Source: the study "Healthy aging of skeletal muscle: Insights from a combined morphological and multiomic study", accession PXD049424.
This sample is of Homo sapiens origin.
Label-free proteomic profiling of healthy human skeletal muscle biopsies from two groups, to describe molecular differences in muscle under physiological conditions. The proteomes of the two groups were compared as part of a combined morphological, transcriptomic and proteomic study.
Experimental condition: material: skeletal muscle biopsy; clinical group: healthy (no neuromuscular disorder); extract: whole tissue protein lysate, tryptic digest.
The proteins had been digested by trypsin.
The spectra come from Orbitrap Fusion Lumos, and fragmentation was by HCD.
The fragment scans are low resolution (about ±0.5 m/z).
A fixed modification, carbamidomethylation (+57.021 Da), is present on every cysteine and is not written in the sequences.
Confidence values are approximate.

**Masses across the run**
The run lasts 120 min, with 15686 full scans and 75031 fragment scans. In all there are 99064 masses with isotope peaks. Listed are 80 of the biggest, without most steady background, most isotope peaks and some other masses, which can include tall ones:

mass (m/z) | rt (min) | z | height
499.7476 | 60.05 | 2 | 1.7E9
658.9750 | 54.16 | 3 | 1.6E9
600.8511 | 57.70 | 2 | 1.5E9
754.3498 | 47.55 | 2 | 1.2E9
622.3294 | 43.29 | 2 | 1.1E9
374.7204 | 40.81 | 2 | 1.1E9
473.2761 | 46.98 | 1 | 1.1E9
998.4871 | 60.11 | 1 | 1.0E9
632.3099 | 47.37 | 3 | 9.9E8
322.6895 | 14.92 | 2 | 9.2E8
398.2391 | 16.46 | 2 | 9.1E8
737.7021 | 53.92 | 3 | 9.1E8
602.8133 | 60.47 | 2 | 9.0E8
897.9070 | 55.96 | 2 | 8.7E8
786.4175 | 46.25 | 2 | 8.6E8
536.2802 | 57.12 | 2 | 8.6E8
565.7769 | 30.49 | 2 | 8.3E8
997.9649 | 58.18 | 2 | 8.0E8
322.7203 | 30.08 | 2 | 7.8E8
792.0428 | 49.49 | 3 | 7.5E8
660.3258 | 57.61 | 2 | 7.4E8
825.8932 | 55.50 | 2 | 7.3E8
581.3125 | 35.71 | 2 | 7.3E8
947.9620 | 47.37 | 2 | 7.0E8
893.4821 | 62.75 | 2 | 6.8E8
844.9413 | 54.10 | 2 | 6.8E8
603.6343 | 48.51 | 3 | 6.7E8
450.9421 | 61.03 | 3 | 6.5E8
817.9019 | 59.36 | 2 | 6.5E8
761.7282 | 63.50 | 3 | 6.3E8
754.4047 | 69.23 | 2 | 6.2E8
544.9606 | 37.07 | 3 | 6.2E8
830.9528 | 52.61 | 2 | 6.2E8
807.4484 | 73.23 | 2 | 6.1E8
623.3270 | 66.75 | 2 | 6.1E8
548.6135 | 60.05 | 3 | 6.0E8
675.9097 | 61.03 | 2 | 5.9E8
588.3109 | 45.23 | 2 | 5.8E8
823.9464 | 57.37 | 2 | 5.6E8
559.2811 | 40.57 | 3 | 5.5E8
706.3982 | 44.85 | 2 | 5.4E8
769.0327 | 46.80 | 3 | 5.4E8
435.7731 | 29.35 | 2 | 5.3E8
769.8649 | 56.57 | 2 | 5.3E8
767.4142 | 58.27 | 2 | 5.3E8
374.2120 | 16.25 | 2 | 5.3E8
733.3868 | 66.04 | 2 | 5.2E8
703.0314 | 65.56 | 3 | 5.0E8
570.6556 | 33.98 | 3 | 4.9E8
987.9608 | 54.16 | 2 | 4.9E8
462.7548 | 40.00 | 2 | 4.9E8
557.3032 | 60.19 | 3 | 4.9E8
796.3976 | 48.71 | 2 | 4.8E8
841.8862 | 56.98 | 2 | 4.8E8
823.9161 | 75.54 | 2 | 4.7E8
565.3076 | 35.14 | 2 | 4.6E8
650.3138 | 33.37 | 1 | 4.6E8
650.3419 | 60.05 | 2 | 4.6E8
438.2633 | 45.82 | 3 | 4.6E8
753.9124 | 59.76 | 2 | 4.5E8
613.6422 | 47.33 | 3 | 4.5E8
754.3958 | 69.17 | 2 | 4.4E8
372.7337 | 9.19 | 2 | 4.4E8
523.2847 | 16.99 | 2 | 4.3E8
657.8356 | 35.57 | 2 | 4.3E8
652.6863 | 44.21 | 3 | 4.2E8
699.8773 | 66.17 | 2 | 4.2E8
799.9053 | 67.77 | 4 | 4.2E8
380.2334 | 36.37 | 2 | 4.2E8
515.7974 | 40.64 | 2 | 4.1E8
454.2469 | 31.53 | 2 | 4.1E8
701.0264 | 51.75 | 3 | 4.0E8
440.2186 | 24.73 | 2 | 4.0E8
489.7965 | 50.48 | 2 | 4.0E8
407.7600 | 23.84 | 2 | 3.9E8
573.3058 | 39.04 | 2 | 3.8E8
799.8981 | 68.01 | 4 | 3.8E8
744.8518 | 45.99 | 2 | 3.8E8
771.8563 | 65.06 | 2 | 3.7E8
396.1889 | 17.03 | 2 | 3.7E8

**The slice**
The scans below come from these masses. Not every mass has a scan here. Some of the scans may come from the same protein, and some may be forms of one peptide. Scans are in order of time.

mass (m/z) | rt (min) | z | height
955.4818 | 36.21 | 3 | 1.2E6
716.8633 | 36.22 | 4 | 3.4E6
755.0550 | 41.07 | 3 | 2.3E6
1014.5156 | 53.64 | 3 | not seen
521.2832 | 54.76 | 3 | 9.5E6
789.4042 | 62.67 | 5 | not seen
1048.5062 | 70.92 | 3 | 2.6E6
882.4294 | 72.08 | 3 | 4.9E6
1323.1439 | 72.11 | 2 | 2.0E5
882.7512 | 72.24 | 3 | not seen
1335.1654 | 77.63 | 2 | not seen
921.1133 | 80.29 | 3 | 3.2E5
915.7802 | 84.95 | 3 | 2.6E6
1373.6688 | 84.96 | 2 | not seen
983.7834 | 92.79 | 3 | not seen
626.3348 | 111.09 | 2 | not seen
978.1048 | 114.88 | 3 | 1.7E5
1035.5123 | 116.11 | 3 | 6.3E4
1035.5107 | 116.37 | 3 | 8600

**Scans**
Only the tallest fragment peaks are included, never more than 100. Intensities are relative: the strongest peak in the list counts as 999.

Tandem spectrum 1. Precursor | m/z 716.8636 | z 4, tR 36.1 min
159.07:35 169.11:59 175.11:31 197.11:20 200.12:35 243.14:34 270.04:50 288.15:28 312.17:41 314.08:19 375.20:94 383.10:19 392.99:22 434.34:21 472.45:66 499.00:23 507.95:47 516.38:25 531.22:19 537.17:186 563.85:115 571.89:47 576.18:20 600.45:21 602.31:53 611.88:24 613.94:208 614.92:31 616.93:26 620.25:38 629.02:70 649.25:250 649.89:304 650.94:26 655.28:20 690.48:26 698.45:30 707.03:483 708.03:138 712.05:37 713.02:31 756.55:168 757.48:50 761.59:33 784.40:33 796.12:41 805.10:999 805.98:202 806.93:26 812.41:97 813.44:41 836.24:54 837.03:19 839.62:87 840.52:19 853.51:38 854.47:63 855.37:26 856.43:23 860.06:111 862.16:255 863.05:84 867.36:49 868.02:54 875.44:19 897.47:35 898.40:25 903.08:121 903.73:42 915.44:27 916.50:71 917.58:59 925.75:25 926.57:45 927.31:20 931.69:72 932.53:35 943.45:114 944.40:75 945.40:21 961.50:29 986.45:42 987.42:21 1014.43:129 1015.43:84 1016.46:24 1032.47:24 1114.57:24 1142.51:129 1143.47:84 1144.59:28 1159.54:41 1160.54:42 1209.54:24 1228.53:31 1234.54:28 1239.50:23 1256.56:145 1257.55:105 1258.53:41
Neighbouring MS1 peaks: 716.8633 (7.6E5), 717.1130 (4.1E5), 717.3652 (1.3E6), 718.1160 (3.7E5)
Candidate: ASEASRPIMAQNPVDAPGRPEVTDVTR (99%)
Source protein: Titin (TTN, Q8WZ42)
Assigned peaks: b2 = 159.07; y1 = 175.11; b3-H2O = 270.04; b3 = 288.15; y3 = 375.20; y15+++ or y9++ = 537.17; b6 = 602.31; y11++ = 613.94; y12++ = 649.25; y6 = 690.48; y13++ = 707.03; y14++ = 756.55; y15++ = 805.10; b8 = 812.41; b8 isotope = 813.44; y24+++ or b17-NH3++ = 860.06; y16++ = 862.16; y25+++ = 903.08; y8 = 916.50; b9 = 943.45; b9 isotope = 944.40; y18++ = 961.50; b10 = 1014.43; b10 isotope = 1015.43; b11 = 1142.51; b11 isotope = 1143.47; y11-NH3 = 1209.54; b12-NH3 = 1239.50; b12 = 1256.56; b12 isotope = 1257.55

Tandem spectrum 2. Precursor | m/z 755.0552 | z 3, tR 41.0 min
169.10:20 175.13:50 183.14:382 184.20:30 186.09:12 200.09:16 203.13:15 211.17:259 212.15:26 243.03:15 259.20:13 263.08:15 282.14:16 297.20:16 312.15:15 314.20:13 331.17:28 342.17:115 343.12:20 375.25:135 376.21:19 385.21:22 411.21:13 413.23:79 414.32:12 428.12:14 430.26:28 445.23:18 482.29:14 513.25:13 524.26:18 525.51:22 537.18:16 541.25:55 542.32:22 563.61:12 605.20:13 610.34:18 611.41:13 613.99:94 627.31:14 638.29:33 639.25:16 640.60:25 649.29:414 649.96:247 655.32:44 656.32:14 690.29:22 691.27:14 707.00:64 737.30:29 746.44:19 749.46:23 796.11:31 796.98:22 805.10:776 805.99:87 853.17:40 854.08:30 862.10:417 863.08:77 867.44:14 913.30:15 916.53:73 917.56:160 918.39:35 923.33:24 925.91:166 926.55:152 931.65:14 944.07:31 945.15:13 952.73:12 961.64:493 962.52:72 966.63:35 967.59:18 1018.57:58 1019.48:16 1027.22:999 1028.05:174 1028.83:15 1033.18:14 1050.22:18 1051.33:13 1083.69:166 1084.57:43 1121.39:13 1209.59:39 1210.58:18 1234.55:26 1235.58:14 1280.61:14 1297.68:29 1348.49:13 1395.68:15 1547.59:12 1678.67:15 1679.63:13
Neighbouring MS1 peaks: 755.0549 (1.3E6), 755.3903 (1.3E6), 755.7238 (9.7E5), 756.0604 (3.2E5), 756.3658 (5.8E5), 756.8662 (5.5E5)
Against scan 1, the neutral mass is about 601.28 Da lighter. The peaks in common include scan 1's y6, y8, y11++, y12++, y13++, y15++, y16++ and y18++. Moved by the same mass: scan 1's b8 to 211.17 (b2 here), b9 to 342.17 (b3 here), b10 to 413.23 (b4 here), b11 to 541.25 (b5 here), b12 to 655.32 (b6 here).
Candidate: PIMAQNPVDAPGRPEVTDVTR (99%)
Source protein: Titin (TTN, Q8WZ42)
Assigned peaks: y1 = 175.13; a2 = 183.14; b2 = 211.17; b3 = 342.17; y3 = 375.25; y3 isotope = 376.21; a4 = 385.21; b4 = 413.23; b4 isotope = 414.32; b5 = 541.25; b5 isotope = 542.32; y11++ = 613.99; b6-NH3 = 638.29; b6-NH3 isotope = 639.25; y12++ = 649.29; b6 = 655.32; b6 isotope = 656.32; y6 = 690.29; y13++ = 707.00; y15-H2O++ = 796.11; y15++ = 805.10; y16++ = 862.10; y8 = 916.53; y17++ = 925.91; y18++ = 961.64; b9 = 966.63; b9 isotope = 967.59; y19++ = 1027.22; y20++ = 1083.69; y11-NH3 = 1209.59; y11-NH3 isotope = 1210.58; y12 = 1297.68

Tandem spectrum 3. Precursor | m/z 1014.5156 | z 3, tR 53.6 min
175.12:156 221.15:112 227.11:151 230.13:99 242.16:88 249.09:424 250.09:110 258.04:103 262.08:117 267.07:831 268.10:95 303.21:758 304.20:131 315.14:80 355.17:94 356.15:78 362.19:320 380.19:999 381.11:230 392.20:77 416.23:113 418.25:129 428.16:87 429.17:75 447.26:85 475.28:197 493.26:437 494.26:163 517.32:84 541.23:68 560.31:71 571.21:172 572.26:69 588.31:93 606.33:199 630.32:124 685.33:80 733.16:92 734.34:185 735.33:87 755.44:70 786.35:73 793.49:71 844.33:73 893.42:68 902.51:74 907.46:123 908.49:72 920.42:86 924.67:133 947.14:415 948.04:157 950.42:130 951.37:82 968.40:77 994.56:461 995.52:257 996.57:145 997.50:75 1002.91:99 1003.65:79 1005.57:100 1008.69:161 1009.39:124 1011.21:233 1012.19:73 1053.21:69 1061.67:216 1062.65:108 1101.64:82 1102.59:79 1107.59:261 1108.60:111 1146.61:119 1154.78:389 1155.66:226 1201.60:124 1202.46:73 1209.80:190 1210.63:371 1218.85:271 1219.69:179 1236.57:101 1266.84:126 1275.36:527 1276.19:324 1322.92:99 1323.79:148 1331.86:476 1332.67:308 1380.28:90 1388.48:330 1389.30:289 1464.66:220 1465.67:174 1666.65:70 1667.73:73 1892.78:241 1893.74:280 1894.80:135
Candidate: EHIIIQWTKPESDGGNEISNYLVDKR (99%)
Source protein: Titin (TTN, Q8WZ42)
Assigned peaks: y1 = 175.12; b2-H2O = 249.09; b2 = 267.07; y2 = 303.21; b3-H2O = 362.19; b3 = 380.19; b3 isotope = 381.11; y3 = 418.25; b4-H2O = 475.28; b4 = 493.26; b4 isotope = 494.26; y4 = 517.32; b5-H2O = 588.31; b5 = 606.33; y5 = 630.32; y13++ = 733.16; b6 = 734.34; b6 isotope = 735.33; y6 = 793.49; b7-H2O = 902.51; y7 = 907.46; y7 isotope = 908.49; b7 = 920.42; y17++ = 947.14; b17++ = 968.40; y8 = 994.56; y8 isotope = 995.52; b8-H2O = 1003.65; precursor-H2O+++ = 1008.69; y18++ = 1011.21; y19++ = 1061.67; y9 = 1107.59; y9 isotope = 1108.60; y20++ = 1154.78; y21-H2O++ = 1209.80; y21++ = 1218.85; y10 = 1236.57; y22++ = 1275.36; y23++ = 1331.86; y24++ = 1388.48; y13 = 1464.66; y13 isotope = 1465.67; y15 = 1666.65; y15 isotope = 1667.73; y17 = 1892.78; y17 isotope = 1893.74

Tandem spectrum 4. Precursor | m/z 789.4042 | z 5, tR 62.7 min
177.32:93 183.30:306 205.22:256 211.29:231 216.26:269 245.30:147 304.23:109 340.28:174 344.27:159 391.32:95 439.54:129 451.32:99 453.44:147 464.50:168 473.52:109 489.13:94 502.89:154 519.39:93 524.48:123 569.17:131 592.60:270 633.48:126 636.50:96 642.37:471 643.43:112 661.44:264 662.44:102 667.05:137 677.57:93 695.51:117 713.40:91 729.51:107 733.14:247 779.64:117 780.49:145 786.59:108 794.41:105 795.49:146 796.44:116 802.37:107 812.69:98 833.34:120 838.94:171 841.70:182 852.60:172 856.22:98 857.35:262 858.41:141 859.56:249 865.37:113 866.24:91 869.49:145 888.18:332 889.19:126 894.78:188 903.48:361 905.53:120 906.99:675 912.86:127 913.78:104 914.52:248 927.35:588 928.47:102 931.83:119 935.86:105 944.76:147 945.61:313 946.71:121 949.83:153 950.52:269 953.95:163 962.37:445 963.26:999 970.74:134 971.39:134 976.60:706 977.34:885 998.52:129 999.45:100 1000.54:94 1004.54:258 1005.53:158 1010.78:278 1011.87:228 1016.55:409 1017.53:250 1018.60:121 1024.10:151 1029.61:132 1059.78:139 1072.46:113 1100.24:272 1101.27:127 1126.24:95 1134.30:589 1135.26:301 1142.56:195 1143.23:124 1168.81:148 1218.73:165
Candidate: FGVSKPLESAPIIAEHPFVPPSAPTRPEVYHVSANAM (90%)
Source protein: Titin (TTN, Q8WZ42)
Assigned peaks: b2 = 205.22; b3 = 304.23; b4 = 391.32; b9++ = 473.52; b5 = 519.39; y18+++ = 642.37; y7 or b7 = 729.51; b9 = 945.61; b9 isotope = 946.71; y18++ = 962.37; y27+++ = 976.60; b19++ = 1010.78; b10 = 1016.55; b10 isotope = 1017.53; y21++ = 1134.30

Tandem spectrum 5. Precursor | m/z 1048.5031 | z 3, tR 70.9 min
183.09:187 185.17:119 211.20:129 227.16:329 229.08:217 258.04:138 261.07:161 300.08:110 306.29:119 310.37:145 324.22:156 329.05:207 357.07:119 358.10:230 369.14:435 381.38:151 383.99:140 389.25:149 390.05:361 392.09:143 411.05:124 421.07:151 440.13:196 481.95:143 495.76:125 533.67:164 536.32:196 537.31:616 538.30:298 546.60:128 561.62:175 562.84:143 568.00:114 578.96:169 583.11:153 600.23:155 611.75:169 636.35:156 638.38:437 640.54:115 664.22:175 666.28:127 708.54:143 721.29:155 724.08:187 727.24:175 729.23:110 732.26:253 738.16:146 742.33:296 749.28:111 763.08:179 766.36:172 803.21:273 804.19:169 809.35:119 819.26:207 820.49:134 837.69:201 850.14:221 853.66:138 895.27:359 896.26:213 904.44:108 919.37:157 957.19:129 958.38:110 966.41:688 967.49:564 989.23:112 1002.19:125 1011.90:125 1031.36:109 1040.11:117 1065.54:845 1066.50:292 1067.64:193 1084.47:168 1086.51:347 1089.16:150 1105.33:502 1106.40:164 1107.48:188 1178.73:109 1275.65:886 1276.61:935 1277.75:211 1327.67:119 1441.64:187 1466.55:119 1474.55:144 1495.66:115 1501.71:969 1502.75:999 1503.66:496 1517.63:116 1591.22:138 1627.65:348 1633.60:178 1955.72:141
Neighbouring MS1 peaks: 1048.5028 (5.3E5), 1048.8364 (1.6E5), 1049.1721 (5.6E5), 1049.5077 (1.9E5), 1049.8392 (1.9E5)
Candidate: VSAVNEYGVGEPYEM[+15.9949]PEPIVATEQPAPPR via the M+1 peak (45%); VSAVNEYGVGEPYEM[+15.9949]PEPIVATEQ[+0.9840]PAPPR (10%); VSAVNEYGVGEP[+15.9949]YEMPEPIVATEQ[+0.9840]PAPPR (5%)
Source protein: Titin (TTN, Q8WZ42), if the peptide is right
Assigned peaks (best match): y3++ = 185.17; b3 = 258.04; b4 = 357.07; y3 = 369.14; y4 = 440.13; y5 = 537.31; y5 isotope = 538.30; b6 = 600.23; y12++ = 638.38; y8 = 895.27; y8 isotope = 896.26; b9 = 919.37; y9 = 966.41; y10 = 1065.54; y10 isotope = 1066.50; y19++ = 1084.47; b20++ = 1089.16; b11 = 1105.33; b11 isotope = 1106.40; y12 = 1275.65; y24-H2O++ = 1327.67; y14 = 1501.71; y14 isotope = 1502.75

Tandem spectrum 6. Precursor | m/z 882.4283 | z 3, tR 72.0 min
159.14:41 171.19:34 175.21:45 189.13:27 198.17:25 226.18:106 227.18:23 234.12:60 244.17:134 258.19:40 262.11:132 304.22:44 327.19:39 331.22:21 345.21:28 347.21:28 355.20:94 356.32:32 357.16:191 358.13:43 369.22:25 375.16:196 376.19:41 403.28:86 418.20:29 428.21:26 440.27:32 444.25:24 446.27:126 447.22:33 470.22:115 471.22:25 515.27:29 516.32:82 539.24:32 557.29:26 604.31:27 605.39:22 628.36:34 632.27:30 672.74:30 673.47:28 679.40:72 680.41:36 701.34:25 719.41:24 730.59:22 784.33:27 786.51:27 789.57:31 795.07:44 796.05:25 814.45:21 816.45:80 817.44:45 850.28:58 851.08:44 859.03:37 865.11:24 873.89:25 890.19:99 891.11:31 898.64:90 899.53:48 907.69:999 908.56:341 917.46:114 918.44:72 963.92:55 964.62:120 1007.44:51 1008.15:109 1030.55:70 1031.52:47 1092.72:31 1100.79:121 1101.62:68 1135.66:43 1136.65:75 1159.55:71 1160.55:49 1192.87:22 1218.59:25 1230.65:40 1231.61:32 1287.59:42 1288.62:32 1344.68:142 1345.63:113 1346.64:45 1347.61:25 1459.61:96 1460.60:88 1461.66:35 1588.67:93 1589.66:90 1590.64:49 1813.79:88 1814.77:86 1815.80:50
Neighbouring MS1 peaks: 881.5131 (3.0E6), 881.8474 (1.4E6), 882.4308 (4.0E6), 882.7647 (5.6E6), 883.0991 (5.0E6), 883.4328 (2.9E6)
Candidate: CTLAWSLPQEDGGAEITHYIVER (99%)
Source protein: Titin (TTN, Q8WZ42)
Assigned peaks: immonium W = 159.14; y1 = 175.21; a2 = 234.12; b2-H2O = 244.17; b2 = 262.11; y2 = 304.22; a3 = 347.21; b3-H2O = 357.16; b3-H2O isotope = 358.13; b3 = 375.16; b3 isotope = 376.19; y3 = 403.28; b4-H2O = 428.21; b4 = 446.27; b4 isotope = 447.22; y4 = 516.32; b5 = 632.27; y5 = 679.40; y5 isotope = 680.41; b6-H2O = 701.34; b6 = 719.41; y13++ = 730.59; y14++ = 795.07; b7-H2O = 814.45; y6 = 816.45; y6 isotope = 817.44; y15++ = 859.03; b16++ = 865.11; y16-H2O++ = 898.64; y16++ = 907.69; y7 = 917.46; y7 isotope = 918.44; y17++ = 963.92; y18++ = 1007.44; y8 = 1030.55; y8 isotope = 1031.52; y19++ = 1100.79; y9 = 1159.55; y9 isotope = 1160.55; y21++ = 1192.87; y10 = 1230.65; y10 isotope = 1231.61; y11 = 1287.59; y11 isotope = 1288.62; y12 = 1344.68; y12 isotope = 1345.63; y13 = 1459.61; y13 isotope = 1460.60; y14 = 1588.67; y14 isotope = 1589.66; y16 = 1813.79; y16 isotope = 1814.77

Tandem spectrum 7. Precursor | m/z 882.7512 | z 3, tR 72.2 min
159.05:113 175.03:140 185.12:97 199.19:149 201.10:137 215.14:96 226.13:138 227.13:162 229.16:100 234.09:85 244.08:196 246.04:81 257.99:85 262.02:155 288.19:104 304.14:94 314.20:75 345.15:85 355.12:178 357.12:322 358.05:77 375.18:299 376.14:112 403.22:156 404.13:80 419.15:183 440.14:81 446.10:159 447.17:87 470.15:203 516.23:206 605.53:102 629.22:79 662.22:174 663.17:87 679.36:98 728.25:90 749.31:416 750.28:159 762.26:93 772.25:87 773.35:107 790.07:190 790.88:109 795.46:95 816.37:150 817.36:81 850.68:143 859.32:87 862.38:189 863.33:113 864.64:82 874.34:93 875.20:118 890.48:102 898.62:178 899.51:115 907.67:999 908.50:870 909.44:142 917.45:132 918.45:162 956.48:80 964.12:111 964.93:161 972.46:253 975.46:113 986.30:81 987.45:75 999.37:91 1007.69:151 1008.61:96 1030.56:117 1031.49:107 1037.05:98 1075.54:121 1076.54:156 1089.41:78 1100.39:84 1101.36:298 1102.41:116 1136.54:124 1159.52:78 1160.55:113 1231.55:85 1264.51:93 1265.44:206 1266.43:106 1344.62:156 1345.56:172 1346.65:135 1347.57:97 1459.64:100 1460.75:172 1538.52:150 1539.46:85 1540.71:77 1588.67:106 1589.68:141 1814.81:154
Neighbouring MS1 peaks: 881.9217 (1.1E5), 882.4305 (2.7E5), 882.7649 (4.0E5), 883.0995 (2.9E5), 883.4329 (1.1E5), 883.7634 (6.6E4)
Candidate: CTLAWSLPQ[+0.9840]EDGGAEITHYIVER (35%)
Source protein: Titin (TTN, Q8WZ42), if the peptide is right
Assigned peaks: immonium W = 159.05; y1 = 175.03; a2 = 234.09; b2-H2O = 244.08; b2 = 262.02; y2 = 304.14; b3-H2O = 357.12; b3-H2O isotope = 358.05; b3 = 375.18; y3 = 403.22; b4 = 446.10; y4 = 516.23; y5-NH3 = 662.22; y5-NH3 isotope = 663.17; y5 = 679.36; y6 = 816.37; y6 isotope = 817.36; y15++ = 859.32; y16++ = 907.67; y7 = 917.45; y17++ = 964.93; b18-H2O++ = 975.46; y8 = 1030.56; y19++ = 1101.36; y20++ = 1136.54; y9 = 1159.52; y12 = 1344.62; y13 = 1459.64; y14 = 1588.67; y16 = 1814.81

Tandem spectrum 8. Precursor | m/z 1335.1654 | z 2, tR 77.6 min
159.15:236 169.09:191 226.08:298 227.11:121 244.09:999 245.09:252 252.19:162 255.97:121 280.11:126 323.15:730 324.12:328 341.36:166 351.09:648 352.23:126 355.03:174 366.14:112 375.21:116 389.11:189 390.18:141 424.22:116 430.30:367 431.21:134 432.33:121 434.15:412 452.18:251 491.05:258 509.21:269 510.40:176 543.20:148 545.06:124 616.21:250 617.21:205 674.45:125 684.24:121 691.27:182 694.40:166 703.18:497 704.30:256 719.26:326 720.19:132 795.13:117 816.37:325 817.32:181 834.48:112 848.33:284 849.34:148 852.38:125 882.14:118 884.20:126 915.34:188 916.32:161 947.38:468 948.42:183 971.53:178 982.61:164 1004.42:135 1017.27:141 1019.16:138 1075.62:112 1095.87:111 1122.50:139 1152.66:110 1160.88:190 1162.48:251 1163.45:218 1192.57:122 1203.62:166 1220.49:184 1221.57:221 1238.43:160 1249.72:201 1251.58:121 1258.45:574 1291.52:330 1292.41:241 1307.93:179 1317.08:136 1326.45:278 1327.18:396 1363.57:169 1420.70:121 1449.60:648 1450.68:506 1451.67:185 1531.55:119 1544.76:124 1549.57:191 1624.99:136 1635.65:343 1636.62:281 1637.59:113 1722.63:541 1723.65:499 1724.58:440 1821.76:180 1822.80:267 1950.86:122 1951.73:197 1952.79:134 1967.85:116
Candidate: PGPVTGPIEVSSVSAESCVLSWGEPK (99%)
Source protein: Titin (TTN, Q8WZ42)
Assigned peaks: y2-H2O = 226.08; y2 = 244.09; a4 = 323.15; b4 = 351.09; b4 isotope = 352.23; a5 = 424.22; y4 = 430.30; y4 isotope = 431.21; b5-H2O = 434.15; b5 = 452.18; b6 = 509.21; y5 = 616.21; a8 = 691.27; y6 = 703.18; y6 isotope = 704.30; b8 = 719.26; b8 isotope = 720.19; y7 = 816.37; y7 isotope = 817.32; b9 = 848.33; b9 isotope = 849.34; y8 = 915.34; b10 = 947.38; b10 isotope = 948.42; y10 = 1162.48; y10 isotope = 1163.45; a13 = 1192.57; b13 = 1220.49; y24++ = 1258.45; y11 = 1291.52; y11 isotope = 1292.41; y13 = 1449.60; y13 isotope = 1450.68; y15 = 1635.65; y15 isotope = 1636.62; y16 = 1722.63; y16 isotope = 1723.65; y17 = 1821.76; y18 = 1950.86

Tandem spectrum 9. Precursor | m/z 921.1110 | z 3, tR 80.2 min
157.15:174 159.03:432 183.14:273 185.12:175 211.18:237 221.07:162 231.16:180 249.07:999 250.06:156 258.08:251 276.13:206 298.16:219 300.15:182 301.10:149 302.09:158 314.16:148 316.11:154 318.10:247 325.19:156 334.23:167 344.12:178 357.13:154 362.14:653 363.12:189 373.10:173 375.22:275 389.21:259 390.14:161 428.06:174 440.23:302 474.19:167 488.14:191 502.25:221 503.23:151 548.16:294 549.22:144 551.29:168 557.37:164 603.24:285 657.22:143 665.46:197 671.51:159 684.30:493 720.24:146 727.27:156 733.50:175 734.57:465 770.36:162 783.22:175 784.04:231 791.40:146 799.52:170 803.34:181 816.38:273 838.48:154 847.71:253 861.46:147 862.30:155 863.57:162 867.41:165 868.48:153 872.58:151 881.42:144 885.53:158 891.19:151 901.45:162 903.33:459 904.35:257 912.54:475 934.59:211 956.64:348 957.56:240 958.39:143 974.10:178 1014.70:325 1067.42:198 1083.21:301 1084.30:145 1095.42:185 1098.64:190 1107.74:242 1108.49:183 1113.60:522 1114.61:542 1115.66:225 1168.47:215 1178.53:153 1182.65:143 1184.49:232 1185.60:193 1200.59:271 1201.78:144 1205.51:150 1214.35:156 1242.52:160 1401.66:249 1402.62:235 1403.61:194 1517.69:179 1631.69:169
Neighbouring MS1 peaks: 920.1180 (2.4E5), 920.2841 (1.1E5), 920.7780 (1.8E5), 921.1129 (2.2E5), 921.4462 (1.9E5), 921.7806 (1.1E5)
Candidate: M[+15.9949]TLWWDAPLN[+0.9840]DGCAPITHYIIEK (30%); M[+15.9949]TLWWDAPLNDGCAPITHYIIEK via the M+1 peak (10%)
Source protein: Titin (TTN, Q8WZ42), if the peptide is right
Assigned peaks (best match): immonium W = 159.03; a2 = 221.07; b2 = 249.07; y2-H2O = 258.08; y2 = 276.13; a3 = 334.23; b3-H2O = 344.12; b3 = 362.14; b3 isotope = 363.12; y3 = 389.21; y4 = 502.25; b4 = 548.16; b4 isotope = 549.22; y9++ = 557.37; y5 = 665.46; y14++ = 816.38; y7 = 903.33; y7 isotope = 904.35; y16-H2O++ = 912.54; y17++ = 956.64; y18++ = 1014.70; y19++ = 1107.74; y9 = 1113.60; y10 = 1184.49; y10 isotope = 1185.60; y20++ = 1200.59; y12 = 1401.66; y12 isotope = 1402.62; y14 = 1631.69

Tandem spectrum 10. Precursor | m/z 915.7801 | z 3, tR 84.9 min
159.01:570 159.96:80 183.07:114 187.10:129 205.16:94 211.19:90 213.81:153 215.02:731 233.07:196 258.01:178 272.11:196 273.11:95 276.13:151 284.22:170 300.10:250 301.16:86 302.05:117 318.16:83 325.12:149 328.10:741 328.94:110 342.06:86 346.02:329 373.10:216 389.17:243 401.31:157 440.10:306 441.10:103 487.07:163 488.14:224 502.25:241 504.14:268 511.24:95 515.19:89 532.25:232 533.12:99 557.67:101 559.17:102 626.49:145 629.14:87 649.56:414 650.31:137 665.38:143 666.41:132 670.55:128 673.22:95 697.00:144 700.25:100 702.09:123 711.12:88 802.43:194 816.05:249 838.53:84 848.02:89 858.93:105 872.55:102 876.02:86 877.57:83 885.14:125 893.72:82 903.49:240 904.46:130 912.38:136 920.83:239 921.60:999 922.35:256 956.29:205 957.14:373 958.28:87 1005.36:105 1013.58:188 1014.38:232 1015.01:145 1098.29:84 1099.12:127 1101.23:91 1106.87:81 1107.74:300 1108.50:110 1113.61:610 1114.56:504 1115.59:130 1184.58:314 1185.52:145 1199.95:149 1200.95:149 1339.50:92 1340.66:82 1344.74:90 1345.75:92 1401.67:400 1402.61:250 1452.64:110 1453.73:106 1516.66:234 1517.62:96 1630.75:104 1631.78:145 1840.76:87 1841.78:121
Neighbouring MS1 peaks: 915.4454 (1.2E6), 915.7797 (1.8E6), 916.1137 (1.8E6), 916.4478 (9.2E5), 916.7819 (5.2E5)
Candidate: MTLWWDAPLNDGCAPITHYIIEK via the M+1 peak (85%)
Source protein: Titin (TTN, Q8WZ42)
Assigned peaks: immonium W = 159.01; b2-H2O = 215.02; b2 = 233.07; y2 = 276.13; a3 = 318.16; b3-H2O = 328.10; b3 = 346.02; y3 = 389.17; y4 = 502.25; b4 = 532.25; b4 isotope = 533.12; y5 = 665.38; b5-H2O = 700.25; y6 = 802.43; y14++ = 816.05; y15++ = 872.55; y7 = 903.49; y7 isotope = 904.46; y16++ = 920.83; b16++ = 921.60; y17++ = 956.29; y19++ = 1106.87; y9 = 1113.61; y10 = 1184.58; y10 isotope = 1185.52; y20++ = 1199.95; y11 = 1344.74; y11 isotope = 1345.75; y12 = 1401.67; y12 isotope = 1402.61; y13 = 1516.66; y13 isotope = 1517.62; y14 = 1630.75; b14 = 1631.78; y16 = 1840.76; b16 = 1841.78

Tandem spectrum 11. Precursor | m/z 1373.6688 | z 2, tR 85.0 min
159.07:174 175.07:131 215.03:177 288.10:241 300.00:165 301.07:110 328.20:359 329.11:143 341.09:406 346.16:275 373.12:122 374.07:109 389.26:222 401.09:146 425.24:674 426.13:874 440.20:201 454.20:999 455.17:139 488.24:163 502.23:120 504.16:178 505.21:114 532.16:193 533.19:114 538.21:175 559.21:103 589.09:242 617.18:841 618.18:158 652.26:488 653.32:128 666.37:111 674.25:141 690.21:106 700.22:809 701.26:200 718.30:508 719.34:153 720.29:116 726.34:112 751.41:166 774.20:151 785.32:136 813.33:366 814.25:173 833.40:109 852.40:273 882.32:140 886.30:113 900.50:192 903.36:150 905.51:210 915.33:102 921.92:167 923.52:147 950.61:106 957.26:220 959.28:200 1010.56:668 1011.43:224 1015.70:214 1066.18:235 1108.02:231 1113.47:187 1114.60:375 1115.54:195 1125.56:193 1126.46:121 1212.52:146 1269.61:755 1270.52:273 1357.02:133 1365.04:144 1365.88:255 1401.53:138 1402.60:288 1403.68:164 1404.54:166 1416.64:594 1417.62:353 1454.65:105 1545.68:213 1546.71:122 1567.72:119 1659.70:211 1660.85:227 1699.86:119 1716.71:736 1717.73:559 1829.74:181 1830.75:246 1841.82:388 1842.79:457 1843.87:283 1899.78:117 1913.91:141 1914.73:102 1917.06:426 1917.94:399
Candidate: MTLWWDAPLNDGCAPITHYIIEK via the M+2 peak (65%); MTLWWDAPLN[+0.9840]DGCAPITHYIIEK via the M+1 peak (20%)
Source protein: Titin (TTN, Q8WZ42)
Assigned peaks (best match): immonium W = 159.07; b2-H2O = 215.03; b3-H2O = 328.20; b3 = 346.16; y3 = 389.26; y4 = 502.23; a4 = 504.16; b4 = 532.16; a5 = 690.21; b5-H2O = 700.22; b5-H2O isotope = 701.26; b5 = 718.30; b5 isotope = 719.34; y6-NH3 = 785.32; b6 = 833.40; b7-H2O = 886.30; y7 = 903.36; y9 = 1113.47; b9 = 1114.60; b9 isotope = 1115.54; y12 = 1401.53; b16 = 1841.82; b16 isotope = 1842.79

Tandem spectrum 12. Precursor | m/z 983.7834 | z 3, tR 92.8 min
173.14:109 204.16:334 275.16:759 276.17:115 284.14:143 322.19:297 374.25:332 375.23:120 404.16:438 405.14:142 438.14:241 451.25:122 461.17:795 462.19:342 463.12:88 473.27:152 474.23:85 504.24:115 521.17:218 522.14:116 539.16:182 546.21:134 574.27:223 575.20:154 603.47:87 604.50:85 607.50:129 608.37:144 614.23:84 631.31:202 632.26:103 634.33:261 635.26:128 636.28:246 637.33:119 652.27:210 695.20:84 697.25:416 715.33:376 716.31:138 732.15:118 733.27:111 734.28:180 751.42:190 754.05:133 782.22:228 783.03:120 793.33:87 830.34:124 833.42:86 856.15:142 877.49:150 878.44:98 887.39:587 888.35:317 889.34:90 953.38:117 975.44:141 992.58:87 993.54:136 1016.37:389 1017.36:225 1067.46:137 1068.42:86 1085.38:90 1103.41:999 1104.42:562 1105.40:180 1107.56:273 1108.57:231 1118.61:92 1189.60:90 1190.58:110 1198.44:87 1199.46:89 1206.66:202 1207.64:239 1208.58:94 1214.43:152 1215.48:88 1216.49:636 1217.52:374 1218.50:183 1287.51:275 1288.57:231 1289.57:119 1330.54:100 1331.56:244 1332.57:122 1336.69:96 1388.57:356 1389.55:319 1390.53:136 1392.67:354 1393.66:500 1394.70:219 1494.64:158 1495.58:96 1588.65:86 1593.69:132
Candidate: CNYTIVSDNFFTVTALSEGDTYEFR (99%)
Source protein: Titin (TTN, Q8WZ42)
Assigned peaks: b2 = 275.16; y2 = 322.19; b3 = 438.14; y3 = 451.25; b4-H2O = 521.17; b4 = 539.16; y4 = 614.23; b5 = 652.27; y5-H2O = 697.25; y5 = 715.33; y5 isotope = 716.31; b6-NH3 = 734.28; b6 = 751.42; y6 = 830.34; y7 = 887.39; y7 isotope = 888.35; b8 = 953.38; y8 = 1016.37; y8 isotope = 1017.36; b9 = 1067.46; b9 isotope = 1068.42; y9-H2O = 1085.38; y9 = 1103.41; y9 isotope = 1104.42; y10-H2O = 1198.44; y10-NH3 = 1199.46; b10 = 1214.43; b10 isotope = 1215.48; y10 = 1216.49; y10 isotope = 1217.52; y11 = 1287.51; y11 isotope = 1288.57; y12 = 1388.57; y12 isotope = 1389.55; y14 = 1588.65

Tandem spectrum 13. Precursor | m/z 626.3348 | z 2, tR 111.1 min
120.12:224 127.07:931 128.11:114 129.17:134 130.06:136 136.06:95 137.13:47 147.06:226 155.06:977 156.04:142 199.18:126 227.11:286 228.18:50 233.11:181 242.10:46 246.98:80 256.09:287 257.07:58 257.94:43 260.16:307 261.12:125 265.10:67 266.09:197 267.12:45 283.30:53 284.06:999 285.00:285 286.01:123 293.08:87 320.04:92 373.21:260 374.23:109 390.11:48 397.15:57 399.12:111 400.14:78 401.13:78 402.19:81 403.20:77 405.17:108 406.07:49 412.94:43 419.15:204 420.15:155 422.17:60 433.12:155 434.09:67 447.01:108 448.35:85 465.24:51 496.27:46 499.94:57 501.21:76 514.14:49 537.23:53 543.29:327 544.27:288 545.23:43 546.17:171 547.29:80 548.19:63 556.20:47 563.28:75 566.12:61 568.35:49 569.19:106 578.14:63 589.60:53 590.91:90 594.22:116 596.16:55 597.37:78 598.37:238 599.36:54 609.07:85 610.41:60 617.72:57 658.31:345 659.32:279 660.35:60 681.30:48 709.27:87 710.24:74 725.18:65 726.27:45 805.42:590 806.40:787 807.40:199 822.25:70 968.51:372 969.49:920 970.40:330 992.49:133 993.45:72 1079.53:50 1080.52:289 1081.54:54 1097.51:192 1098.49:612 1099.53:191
Candidate: GPEYFDGLIIK (99%)
Source protein: Titin (TTN, Q8WZ42)
Assigned peaks: immonium F = 120.12; a2 = 127.07; y1-NH3 = 130.06; immonium Y = 136.06; y1 = 147.06; b2 = 155.06; y2-H2O = 242.10; a3 = 256.09; y2 = 260.16; b3-H2O = 266.09; b3 = 284.06; y3 = 373.21; a4 = 419.15; b4 = 447.01; y5 = 543.29; b5 = 594.22; y6 = 658.31; b6 = 709.27; y7 = 805.42; y8 = 968.51; b9 = 992.49; b9 isotope = 993.45; y9-H2O = 1079.53; y9-NH3 = 1080.52; y9-NH3 isotope = 1081.54; y9 = 1097.51

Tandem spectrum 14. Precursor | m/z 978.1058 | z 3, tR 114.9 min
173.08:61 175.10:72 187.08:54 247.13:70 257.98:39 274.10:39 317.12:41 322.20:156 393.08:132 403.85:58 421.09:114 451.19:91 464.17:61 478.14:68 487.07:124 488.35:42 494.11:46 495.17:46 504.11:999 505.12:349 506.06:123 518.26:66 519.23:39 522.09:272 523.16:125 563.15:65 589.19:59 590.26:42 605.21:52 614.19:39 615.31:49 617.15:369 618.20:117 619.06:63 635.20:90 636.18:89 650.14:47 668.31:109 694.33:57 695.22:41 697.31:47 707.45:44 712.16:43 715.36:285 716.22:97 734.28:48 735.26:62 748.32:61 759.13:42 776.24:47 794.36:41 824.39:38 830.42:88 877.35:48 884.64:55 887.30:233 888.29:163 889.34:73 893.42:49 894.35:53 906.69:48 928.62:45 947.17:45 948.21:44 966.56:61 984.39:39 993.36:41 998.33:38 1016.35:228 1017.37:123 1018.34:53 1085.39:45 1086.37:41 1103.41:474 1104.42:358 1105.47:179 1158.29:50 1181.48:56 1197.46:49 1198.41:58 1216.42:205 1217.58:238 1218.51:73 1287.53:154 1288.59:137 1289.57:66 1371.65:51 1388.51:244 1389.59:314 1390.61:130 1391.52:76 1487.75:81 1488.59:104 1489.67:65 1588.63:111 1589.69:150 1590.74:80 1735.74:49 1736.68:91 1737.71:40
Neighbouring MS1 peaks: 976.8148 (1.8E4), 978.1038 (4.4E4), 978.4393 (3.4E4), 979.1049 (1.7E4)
Relative to scan 12, this peptide measures about 17.03 Da lighter. The peaks in common include scan 12's y6, y7, y8, y9, y10, y11, y12 and y14. Moved by the same mass: that scan's b2 to 257.98, b3 to 421.09, b4 to 522.09, b5 to 635.20, b6 to 734.28.
Candidate: CN[-17.0265]YTIVSDNFFTVTALSEGDTYEFR (75%)
Source protein: Titin (TTN, Q8WZ42), if the peptide is right
Assigned peaks: y1 = 175.10; b2 = 257.98; y2 = 322.20; a3 = 393.08; b3 = 421.09; y3 = 451.19; a4 = 494.11; b4-H2O = 504.11; b4-H2O isotope = 505.12; b4 = 522.09; b4 isotope = 523.16; y4 = 614.19; b5-H2O = 617.15; b5 = 635.20; y5-H2O = 697.31; y5 = 715.36; b6 = 734.28; y6 = 830.42; y7 = 887.30; y7 isotope = 888.29; y8-H2O = 998.33; y8 = 1016.35; y8 isotope = 1017.37; y9-H2O = 1085.39; y9 = 1103.41; y9 isotope = 1104.42; b10 = 1197.46; y10-H2O = 1198.41; y10 = 1216.42; y11 = 1287.53; y11 isotope = 1288.59; y12 = 1388.51; y13 = 1487.75; y14 = 1588.63; y15 = 1735.74

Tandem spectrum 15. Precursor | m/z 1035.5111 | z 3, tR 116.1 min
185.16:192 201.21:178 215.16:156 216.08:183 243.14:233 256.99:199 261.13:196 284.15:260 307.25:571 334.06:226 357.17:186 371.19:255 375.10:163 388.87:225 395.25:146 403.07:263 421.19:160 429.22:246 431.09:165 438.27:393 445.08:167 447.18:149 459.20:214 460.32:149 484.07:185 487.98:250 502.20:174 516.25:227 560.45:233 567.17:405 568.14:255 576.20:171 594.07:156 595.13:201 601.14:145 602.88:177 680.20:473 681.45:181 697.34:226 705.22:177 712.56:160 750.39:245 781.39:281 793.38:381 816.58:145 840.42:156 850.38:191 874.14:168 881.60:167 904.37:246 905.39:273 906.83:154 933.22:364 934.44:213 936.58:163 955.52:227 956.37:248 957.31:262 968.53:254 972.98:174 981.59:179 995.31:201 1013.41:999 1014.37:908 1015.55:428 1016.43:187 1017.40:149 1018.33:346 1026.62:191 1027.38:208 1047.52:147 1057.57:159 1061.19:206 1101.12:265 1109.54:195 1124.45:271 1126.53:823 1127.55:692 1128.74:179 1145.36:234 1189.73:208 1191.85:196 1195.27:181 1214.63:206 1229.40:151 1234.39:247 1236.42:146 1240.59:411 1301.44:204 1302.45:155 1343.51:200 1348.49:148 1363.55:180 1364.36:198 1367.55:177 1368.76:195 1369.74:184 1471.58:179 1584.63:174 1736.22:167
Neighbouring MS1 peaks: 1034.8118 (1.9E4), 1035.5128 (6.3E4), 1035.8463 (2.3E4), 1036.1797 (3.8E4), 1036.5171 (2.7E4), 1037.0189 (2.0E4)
Candidate: TTVSLEWSKPVFDGGMEIIGYIIEMCK via the M+1 peak (99%)
Source protein: Titin (TTN, Q8WZ42)
Assigned peaks: b3-H2O or y4++ = 284.15; y2 = 307.25; b4-H2O = 371.19; y3 = 438.27; b5 = 502.20; y4 = 567.17; y5 = 680.20; y12++ = 750.39; y6 = 793.38; b8 = 904.37; b17++ = 933.22; y7 = 956.37; y8 = 1013.41; y9-NH3 = 1109.54; y9 = 1126.53; y9 isotope = 1127.55; y11 = 1368.76; y11 isotope = 1369.74

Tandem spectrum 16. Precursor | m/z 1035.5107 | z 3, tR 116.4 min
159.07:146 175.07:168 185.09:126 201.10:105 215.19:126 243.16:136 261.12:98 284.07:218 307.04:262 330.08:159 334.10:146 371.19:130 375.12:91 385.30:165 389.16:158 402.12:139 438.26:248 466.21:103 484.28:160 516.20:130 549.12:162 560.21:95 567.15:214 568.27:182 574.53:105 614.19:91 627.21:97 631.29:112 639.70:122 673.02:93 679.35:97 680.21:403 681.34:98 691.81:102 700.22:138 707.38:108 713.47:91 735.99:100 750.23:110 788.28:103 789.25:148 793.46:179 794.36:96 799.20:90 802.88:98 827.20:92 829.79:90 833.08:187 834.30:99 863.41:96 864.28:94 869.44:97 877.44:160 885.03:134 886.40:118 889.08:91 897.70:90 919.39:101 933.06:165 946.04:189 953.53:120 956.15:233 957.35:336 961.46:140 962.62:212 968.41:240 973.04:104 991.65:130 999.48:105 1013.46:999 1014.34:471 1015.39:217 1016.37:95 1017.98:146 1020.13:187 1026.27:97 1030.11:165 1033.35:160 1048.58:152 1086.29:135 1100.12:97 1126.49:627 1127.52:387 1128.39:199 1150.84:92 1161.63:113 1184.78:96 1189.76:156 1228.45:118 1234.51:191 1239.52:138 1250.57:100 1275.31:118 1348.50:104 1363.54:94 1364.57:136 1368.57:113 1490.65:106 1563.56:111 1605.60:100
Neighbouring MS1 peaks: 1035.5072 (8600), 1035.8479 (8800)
Candidate: TTVSLEWSKPVFDGGMEIIGYIIEMCK via the M+1 peak (99%)
Source protein: Titin (TTN, Q8WZ42)
Assigned peaks: immonium W = 159.07; a2 = 175.07; b3-H2O or y4++ = 284.07; y2 = 307.04; b4 = 389.16; y3 = 438.26; y4-H2O = 549.12; y4 = 567.15; b6 = 631.29; y5 = 680.21; y5 isotope = 681.34; y6 = 793.46; y6 isotope = 794.36; b15++ = 802.88; b8-H2O = 886.40; b17++ = 933.06; y8 = 1013.46; y8 isotope = 1014.34; y9 = 1126.49; y9 isotope = 1127.52; y10 = 1239.52; y11 = 1368.57; b13 = 1490.65

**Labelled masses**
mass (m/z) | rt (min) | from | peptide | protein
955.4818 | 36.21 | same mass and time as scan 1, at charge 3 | ASEASRPIMAQNPVDAPGRPEVTDVTR | TTN
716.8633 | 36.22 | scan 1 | ASEASRPIMAQNPVDAPGRPEVTDVTR | TTN
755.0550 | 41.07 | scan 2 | PIMAQNPVDAPGRPEVTDVTR | TTN
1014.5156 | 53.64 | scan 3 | EHIIIQWTKPESDGGNEISNYLVDKR | TTN
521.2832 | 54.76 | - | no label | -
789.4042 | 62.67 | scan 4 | FGVSKPLESAPIIAEHPFVPPSAPTRPEVYHVSANAM | TTN
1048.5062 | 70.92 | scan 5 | VSAVNEYGVGEPYEM[+15.9949]PEPIVATEQPAPPR via the M+1 peak (only a guess) | TTN, if the peptide is right
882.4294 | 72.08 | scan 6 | CTLAWSLPQEDGGAEITHYIVER | TTN
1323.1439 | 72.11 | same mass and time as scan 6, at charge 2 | CTLAWSLPQEDGGAEITHYIVER | TTN
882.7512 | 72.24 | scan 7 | CTLAWSLPQ[+0.9840]EDGGAEITHYIVER (only a guess) | TTN, if the peptide is right
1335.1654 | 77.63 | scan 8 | PGPVTGPIEVSSVSAESCVLSWGEPK | TTN
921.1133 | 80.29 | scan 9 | M[+15.9949]TLWWDAPLN[+0.9840]DGCAPITHYIIEK (only a guess) | TTN, if the peptide is right
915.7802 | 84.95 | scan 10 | MTLWWDAPLNDGCAPITHYIIEK via the M+1 peak | TTN
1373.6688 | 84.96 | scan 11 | MTLWWDAPLNDGCAPITHYIIEK via the M+2 peak (uncertain) | TTN
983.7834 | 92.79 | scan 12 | CNYTIVSDNFFTVTALSEGDTYEFR | TTN
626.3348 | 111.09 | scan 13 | GPEYFDGLIIK | TTN
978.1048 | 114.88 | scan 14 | CN[-17.0265]YTIVSDNFFTVTALSEGDTYEFR (uncertain) | TTN, if the peptide is right
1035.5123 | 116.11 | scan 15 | TTVSLEWSKPVFDGGMEIIGYIIEMCK via the M+1 peak | TTN
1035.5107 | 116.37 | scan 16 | TTVSLEWSKPVFDGGMEIIGYIIEMCK via the M+1 peak | TTN

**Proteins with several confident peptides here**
- Scans 1, 2, 3, 4, 6, 8, 10, 11, 12, 13, 15 and 16: 10 peptides of Titin (TTN, Q8WZ42). These scans cover residues 28888-28898, 28996-29018, 29195-29221, 29668-29693, 29748-29784, 29853-29879, 29918-29942, 30084-30106 and 30181-30206 of its 34350 residues. Scans 5, 7, 9 and 14 may belong here too.